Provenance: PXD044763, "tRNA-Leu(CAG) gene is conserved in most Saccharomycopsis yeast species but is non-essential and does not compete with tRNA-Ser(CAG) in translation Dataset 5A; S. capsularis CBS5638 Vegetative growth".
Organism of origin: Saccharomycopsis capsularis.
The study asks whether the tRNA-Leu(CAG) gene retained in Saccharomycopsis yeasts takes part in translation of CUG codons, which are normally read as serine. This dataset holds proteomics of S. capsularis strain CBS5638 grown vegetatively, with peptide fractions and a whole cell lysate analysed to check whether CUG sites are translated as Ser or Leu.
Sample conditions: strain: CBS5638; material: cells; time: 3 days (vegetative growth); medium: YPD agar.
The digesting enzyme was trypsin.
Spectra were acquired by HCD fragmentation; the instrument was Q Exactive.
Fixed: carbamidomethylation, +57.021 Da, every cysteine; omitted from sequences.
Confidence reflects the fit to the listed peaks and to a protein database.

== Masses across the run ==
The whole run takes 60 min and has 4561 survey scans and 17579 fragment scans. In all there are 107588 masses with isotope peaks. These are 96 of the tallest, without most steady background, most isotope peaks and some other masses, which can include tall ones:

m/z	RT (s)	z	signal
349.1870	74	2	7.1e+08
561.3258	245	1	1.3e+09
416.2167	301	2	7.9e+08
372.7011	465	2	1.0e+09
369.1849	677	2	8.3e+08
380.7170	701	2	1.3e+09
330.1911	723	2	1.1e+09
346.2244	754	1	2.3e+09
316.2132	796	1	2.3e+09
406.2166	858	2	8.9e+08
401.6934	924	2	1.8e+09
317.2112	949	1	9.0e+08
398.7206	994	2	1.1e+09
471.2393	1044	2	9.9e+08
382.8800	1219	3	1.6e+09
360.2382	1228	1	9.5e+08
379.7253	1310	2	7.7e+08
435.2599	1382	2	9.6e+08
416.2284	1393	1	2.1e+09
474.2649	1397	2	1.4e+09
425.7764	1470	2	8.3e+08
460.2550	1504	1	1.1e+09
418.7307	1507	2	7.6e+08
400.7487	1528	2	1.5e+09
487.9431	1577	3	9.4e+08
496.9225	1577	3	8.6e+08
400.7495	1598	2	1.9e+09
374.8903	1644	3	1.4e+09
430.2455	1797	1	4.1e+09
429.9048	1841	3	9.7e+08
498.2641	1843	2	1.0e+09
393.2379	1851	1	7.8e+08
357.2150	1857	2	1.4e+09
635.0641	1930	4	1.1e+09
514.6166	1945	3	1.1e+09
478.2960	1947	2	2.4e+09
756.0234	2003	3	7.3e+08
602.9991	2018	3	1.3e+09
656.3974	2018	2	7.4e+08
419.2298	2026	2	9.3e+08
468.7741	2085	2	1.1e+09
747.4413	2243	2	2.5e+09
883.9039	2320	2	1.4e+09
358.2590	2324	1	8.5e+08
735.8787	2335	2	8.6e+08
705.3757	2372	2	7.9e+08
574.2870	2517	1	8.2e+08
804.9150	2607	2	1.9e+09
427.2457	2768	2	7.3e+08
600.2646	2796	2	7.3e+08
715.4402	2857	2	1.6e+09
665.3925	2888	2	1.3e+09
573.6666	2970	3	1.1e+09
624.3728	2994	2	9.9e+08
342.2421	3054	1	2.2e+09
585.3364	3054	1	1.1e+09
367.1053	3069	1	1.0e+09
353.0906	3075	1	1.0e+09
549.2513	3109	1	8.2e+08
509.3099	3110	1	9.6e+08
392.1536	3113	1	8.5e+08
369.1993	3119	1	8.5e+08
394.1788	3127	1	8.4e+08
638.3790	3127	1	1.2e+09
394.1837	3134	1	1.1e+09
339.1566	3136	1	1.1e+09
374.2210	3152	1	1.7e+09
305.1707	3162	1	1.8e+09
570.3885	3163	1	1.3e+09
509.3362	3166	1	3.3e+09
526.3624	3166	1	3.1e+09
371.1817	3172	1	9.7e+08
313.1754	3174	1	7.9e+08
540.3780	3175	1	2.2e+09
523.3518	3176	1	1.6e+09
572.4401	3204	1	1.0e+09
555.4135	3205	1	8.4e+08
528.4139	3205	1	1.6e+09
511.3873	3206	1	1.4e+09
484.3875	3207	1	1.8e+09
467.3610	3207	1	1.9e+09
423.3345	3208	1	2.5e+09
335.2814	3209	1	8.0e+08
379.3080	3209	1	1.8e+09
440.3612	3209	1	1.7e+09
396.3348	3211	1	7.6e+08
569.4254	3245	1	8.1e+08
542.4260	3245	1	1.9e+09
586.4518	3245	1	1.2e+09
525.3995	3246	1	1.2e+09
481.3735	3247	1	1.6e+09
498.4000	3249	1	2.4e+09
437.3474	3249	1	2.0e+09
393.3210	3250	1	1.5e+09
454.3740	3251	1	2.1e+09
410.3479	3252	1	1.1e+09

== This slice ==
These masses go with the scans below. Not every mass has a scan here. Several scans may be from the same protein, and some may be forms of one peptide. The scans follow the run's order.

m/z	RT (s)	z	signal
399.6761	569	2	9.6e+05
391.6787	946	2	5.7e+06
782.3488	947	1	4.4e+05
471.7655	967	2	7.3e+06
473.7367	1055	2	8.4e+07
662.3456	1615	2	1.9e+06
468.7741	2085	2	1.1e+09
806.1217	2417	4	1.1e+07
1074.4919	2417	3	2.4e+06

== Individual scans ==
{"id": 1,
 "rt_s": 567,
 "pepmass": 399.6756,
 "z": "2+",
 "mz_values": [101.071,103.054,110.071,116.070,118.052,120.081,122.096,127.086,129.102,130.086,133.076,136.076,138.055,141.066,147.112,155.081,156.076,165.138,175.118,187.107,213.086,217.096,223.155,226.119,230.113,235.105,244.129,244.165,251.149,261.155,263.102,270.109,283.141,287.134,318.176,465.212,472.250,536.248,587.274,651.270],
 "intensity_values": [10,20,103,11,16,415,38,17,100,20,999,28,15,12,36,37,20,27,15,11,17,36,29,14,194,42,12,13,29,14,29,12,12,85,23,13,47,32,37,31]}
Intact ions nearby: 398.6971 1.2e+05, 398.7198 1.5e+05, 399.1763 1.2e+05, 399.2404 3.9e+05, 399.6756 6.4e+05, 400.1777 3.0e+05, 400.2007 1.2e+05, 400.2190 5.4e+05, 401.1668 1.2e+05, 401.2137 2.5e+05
Fragment annotation:
147.112	y1+ +K
261.155	y2+ +N
318.176	y3+ +G
465.212	y4+ +M(ox)
536.248	y5+ +A
651.270	y6+ +D
263.102	b2+ +FD
129.102	y1-H2O+
130.086	y1-NH3+
244.129	y2-NH3+
472.250	y5-CH4SO+
587.274	y6-CH4SO+
235.105	a2+
120.081	imm(F)
Sequence: FDAM(ox)GNK
Posterior probability: 0.99
Other candidates: nothing close
Source protein: Translation elongation factor EF-3 (DASC09_002270, A0AAV5QDZ7, Saccharomycopsis crataegensis)

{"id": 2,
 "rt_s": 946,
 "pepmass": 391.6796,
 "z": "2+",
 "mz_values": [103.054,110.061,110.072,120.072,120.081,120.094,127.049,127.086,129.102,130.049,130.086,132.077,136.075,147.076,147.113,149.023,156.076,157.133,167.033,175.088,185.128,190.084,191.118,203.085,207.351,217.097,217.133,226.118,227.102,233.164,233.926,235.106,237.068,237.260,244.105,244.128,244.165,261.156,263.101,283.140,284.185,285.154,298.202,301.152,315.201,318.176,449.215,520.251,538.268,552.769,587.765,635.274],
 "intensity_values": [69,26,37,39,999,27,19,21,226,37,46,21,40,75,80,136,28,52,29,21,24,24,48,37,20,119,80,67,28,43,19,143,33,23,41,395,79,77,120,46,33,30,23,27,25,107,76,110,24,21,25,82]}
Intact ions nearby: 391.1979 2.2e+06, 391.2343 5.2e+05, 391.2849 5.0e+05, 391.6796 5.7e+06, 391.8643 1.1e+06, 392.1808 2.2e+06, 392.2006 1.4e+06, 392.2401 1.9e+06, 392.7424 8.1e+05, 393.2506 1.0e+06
Compared with scan 1, this peptide measures about 15.99 Da lighter. The peaks in common include scan 1's b2+, y1+, y2+ and y3+. Moved by the same mass: that scan's y4+ to 449.215, y5+ to 520.251, y6+ to 635.274.
Fragment annotation:
147.113	y1+ +K
261.156	y2+ +N
318.176	y3+ +G
449.215	y4+ +M
520.251	y5+ +A
635.274	y6+ +D
263.101	b2+ +FD
129.102	y1-H2O+
130.086	y1-NH3+
244.128	y2-NH3+
301.152	y3-NH3+
235.106	a2+
175.088	int. AM-CO
203.085	int. AM
120.081	imm(F)
Sequence: FDAMGNK
Posterior probability: 0.99
Other candidates: nothing close
Source protein: Translation elongation factor EF-3 (DASC09_002270, A0AAV5QDZ7, Saccharomycopsis crataegensis)

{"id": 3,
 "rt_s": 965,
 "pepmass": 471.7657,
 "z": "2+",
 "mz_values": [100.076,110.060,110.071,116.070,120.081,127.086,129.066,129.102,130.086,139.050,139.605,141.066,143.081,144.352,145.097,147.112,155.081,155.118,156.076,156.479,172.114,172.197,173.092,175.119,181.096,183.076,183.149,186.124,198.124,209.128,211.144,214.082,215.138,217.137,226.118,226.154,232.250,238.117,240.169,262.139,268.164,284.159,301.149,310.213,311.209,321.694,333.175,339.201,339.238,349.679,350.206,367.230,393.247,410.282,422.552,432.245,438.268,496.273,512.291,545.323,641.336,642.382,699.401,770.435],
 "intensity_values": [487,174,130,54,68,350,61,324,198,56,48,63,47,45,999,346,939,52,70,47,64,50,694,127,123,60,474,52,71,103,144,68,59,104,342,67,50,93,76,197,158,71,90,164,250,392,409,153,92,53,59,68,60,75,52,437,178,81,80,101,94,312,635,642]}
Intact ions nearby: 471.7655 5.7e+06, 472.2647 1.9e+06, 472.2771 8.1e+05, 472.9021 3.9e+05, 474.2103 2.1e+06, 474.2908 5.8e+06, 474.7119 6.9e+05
Fragment annotation:
147.112	y1+ +K
262.139	y2+ +D
333.175	y3+ +A
432.245	y4+ +V
545.323	y5+ +I
642.382	y6+ +P
321.694	y6++
699.401	y7+ +G
350.206	y7++
770.435	y8+ +A
173.092	b2+ +AT
301.149	b4+ +AG
129.102	y1-H2O+
130.086	y1-NH3+
155.081	b2-H2O+
226.118	b3-H2O+
145.097	a2+
129.066	int. AG
183.149	int. PI-CO
211.144	int. PI
268.164	int. GPI
310.213	int. PIV
339.201	int. AGPI
367.230	int. GPIV
496.273	int. PIVAD
Sequence: ATAGPIVADK
Posterior probability: 0.99
Other candidates: nothing close
Source protein: proteasome endopeptidase complex (DASC09_032390, A0AAV5QMP8, Saccharomycopsis crataegensis)

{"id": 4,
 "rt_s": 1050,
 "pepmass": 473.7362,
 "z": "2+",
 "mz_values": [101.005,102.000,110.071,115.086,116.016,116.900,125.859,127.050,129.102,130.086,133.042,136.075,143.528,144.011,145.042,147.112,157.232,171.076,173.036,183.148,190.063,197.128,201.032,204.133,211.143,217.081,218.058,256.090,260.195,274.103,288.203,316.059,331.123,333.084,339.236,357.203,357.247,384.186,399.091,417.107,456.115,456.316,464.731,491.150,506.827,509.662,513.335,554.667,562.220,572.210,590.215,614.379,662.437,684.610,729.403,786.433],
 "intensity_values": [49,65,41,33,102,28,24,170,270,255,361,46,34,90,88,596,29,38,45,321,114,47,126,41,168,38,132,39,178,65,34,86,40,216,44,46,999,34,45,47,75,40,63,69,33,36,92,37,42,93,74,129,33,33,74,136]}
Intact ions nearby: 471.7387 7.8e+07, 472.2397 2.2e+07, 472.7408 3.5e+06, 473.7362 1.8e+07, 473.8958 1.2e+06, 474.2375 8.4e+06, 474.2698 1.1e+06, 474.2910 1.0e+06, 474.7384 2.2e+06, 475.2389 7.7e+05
Fragment annotation:
147.112	y1+ +K
260.195	y2+ +L
357.247	y3+ +P
456.316	y4+ +V
513.335	y5+ +G
614.379	y6+ +T
729.403	y7+ +D
786.433	y8+ +G
218.058	b2+ +CG
333.084	b3+ +D
491.150	b5+ +TG
590.215	b6+ +V
129.102	y1-H2O+
130.086	y1-NH3+
339.236	y3-H2O+
572.210	b6-H2O+
133.042	a1+
190.063	a2+
464.731	p-H2O++
183.148	int. PL-CO
197.128	int. VP
211.143	int. PL
217.081	int. DT
256.090	int. GDT-H2O
274.103	int. GDT
331.123	int. GDTG
Sequence: CGDTGVPLK
Posterior probability: 0.99
Other candidates: nothing close
Source protein: Ribosomal 60S subunit protein L34A (DASC09_002310, A0AAV5QE37, Saccharomycopsis crataegensis)

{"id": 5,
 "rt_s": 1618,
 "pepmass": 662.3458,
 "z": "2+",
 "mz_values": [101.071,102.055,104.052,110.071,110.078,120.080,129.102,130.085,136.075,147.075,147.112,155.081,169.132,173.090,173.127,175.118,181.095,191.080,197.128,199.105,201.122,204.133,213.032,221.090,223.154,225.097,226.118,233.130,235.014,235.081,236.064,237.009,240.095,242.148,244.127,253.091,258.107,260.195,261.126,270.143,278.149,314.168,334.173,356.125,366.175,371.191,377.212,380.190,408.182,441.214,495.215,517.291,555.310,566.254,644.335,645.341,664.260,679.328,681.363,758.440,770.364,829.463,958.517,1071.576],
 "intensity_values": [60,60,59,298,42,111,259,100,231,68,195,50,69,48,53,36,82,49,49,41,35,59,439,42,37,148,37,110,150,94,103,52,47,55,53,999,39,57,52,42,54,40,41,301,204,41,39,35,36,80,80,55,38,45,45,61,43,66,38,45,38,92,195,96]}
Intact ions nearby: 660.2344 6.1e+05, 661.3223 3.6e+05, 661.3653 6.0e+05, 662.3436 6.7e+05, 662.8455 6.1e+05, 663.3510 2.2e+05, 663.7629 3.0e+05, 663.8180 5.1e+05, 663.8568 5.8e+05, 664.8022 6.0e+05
Fragment annotation: none
Sequence: unknown

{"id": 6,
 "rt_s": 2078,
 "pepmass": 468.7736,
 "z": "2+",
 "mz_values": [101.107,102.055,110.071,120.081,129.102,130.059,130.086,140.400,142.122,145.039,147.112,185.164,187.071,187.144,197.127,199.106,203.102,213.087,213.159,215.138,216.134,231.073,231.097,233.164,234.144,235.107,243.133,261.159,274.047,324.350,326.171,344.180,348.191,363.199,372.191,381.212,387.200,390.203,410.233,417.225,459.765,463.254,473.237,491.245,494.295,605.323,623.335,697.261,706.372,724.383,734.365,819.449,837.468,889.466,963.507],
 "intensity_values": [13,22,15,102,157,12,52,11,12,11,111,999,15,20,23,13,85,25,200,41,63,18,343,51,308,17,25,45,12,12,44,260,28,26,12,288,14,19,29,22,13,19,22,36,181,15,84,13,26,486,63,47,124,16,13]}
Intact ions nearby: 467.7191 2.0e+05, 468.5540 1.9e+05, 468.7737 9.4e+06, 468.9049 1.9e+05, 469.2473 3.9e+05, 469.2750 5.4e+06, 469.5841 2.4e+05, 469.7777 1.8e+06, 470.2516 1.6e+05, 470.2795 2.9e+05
Fragment annotation:
147.112	y1+ +K
234.144	y2+ +S
381.212	y3+ +F
494.295	y4+ +L
623.335	y5+ +E
724.383	y6+ +T
837.468	y7+ +L
213.159	b2+ +VL
129.102	y1-H2O+
130.086	y1-NH3+
216.134	y2-H2O+
363.199	y3-H2O+
605.323	y5-H2O+
706.372	y6-H2O+
410.233	y7-H2O++
185.164	a2+
459.765	p-H2O++
187.144	int. LT-CO
197.127	int. LT-H2O
203.102	int. TE-CO
213.087	int. TE-H2O
215.138	int. LT
231.097	int. TE
233.164	int. LF-CO
235.107	int. FS
243.133	int. EL
261.159	int. LF
326.171	int. LTE-H2O
344.180	int. LTE
348.191	int. LFS
372.191	int. ELF-H2O
390.203	int. ELF
491.245	int. TELF
101.107	imm(K)
102.055	imm(E)
120.081	imm(F)
Sequence: VLTELFSK
Posterior probability: 0.99
Other candidates: nothing close
Source protein: Translation elongation factor EF-3 (DASC09_002270, A0AAV5QDZ7, Saccharomycopsis crataegensis)

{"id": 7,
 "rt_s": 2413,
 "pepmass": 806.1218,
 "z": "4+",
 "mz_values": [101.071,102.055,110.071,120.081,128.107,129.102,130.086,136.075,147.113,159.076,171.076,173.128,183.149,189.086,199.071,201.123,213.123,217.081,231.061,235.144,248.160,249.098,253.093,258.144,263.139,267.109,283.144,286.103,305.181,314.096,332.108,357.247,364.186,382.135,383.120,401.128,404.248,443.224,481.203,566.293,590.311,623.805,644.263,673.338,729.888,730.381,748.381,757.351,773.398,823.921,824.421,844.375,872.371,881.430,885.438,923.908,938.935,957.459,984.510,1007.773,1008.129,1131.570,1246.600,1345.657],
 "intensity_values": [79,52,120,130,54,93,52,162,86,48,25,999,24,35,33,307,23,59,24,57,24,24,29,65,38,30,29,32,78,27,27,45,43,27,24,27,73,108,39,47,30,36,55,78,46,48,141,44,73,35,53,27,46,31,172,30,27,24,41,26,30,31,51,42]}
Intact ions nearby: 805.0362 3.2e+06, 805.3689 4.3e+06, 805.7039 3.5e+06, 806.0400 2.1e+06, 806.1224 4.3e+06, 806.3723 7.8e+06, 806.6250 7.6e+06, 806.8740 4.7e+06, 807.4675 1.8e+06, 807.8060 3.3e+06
Fragment annotation:
147.113	y1+ +K
248.160	y2+ +T
305.181	y3+ +G
404.248	y4+ +V
590.311	y6+ +GE
748.381	y8+ +GT
885.438	y9+ +H
443.224	y9++
984.510	y10+ +V
1131.570	y11+ +F
566.293	y11++
1246.600	y12+ +D
623.805	y12++
1345.657	y13+ +V
673.338	y13++
729.888	y14++ +I
773.398	y15++ +S
823.921	y16++ +T
881.430	y17++ +D
938.935	y18++ +D
201.123	b2+ +TV
364.186	b3+ +Y
844.375	b7+
957.459	b8+ +I
129.102	y1-H2O+
130.086	y1-NH3+
258.144	y5-H2O++
173.128	a2+
159.076	int. GT
171.076	int. TS-H2O
189.086	int. TS
199.071	int. SE-H2O
217.081	int. SE
231.061	int. DD
235.144	int. VY-CO
249.098	int. EH-H2O
253.093	int. HD
263.139	int. VY
267.109	int. EH
314.096	int. SED-H2O
332.108	int. SED
382.135	int. EHD
481.203	int. VEHD
102.055	imm(E)
110.071	imm(H)
120.081	imm(F)
136.075	imm(Y)
824.421	y16++ M+1
Sequence: TVYVEHDIDGSEDDTSIVDFVHGTGEVGTK
Posterior probability: 0.99
Other candidates: nothing close
Source protein: Translation elongation factor EF-3 (DASC09_002270, A0AAV5QDZ7, Saccharomycopsis crataegensis)

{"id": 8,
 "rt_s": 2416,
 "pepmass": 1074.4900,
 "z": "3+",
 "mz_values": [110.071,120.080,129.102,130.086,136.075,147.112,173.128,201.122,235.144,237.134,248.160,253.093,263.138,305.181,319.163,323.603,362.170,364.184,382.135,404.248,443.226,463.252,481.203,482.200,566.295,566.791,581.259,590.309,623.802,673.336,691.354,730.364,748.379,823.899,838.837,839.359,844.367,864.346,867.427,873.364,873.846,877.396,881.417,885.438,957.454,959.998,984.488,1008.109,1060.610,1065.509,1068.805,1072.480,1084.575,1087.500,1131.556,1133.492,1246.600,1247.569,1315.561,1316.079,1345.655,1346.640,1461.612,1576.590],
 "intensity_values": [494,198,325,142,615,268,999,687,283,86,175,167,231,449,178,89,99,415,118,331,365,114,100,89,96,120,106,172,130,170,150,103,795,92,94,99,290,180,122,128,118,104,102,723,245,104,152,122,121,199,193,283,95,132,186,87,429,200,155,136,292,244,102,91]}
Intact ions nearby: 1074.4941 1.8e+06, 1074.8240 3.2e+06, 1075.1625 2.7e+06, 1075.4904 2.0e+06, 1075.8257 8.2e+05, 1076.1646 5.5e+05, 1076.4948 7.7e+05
The same neutral mass as scan 7, at another charge and at about the same time. The peaks in common include scan 7's y10+, y11+, y11++, y12+, y12++, y13+, y13++ and y17++.
Fragment annotation:
147.112	y1+ +K
248.160	y2+ +T
305.181	y3+ +G
404.248	y4+ +V
590.309	y6+ +GE
691.354	y7+ +T
748.379	y8+ +G
885.438	y9+ +H
443.226	y9++
984.488	y10+ +V
1131.556	y11+ +F
566.295	y11++
1246.600	y12+ +D
623.802	y12++
1345.655	y13+ +V
673.336	y13++
881.417	y17++
201.122	b2+ +TV
364.184	b3+ +Y
463.252	b4+ +V
844.367	b7+ +EHD
957.454	b8+ +I
1072.480	b9+ +D
838.837	b15++
129.102	y1-H2O+
130.086	y1-NH3+
730.364	y8-H2O+
867.427	y9-H2O+
873.364	b16-H2O++
173.128	a2+
1068.805	p-NH3+++
235.144	int. VY-CO
237.134	int. VH
253.093	int. HD
263.138	int. VY
362.170	int. VDF
382.135	int. EHD
481.203	int. VEHD
110.071	imm(H)
120.080	imm(F)
136.075	imm(Y)
Sequence: TVYVEHDIDGSEDDTSIVDFVHGTGEVGTK
Posterior probability: 0.99
Other candidates: nothing close
Source protein: Translation elongation factor EF-3 (DASC09_002270, A0AAV5QDZ7, Saccharomycopsis crataegensis)

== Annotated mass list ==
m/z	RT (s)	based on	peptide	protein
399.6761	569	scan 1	FDAM(ox)GNK	Translation elongation factor EF-3 (A0AAV5QDZ7)
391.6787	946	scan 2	FDAMGNK	Translation elongation factor EF-3 (A0AAV5QDZ7)
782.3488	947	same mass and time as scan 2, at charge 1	FDAMGNK	Translation elongation factor EF-3 (A0AAV5QDZ7)
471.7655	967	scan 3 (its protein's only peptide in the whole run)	ATAGPIVADK	proteasome endopeptidase complex (A0AAV5QMP8) (rests on one peptide)
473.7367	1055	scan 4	CGDTGVPLK	Ribosomal 60S subunit protein L34A (A0AAV5QE37)
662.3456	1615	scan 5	unknown	-
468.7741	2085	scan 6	VLTELFSK	Translation elongation factor EF-3 (A0AAV5QDZ7)
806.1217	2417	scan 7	TVYVEHDIDGSEDDTSIVDFVHGTGEVGTK	Translation elongation factor EF-3 (A0AAV5QDZ7)
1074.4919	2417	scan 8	TVYVEHDIDGSEDDTSIVDFVHGTGEVGTK	Translation elongation factor EF-3 (A0AAV5QDZ7)

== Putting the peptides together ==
- Scans 1, 2, 6, 7 and 8: 3 peptides of Translation elongation factor EF-3 (DASC09_002270, A0AAV5QDZ7, Saccharomycopsis crataegensis). These scans cover residues 9-16, 493-522 and 1000-1006 of its 1046 residues.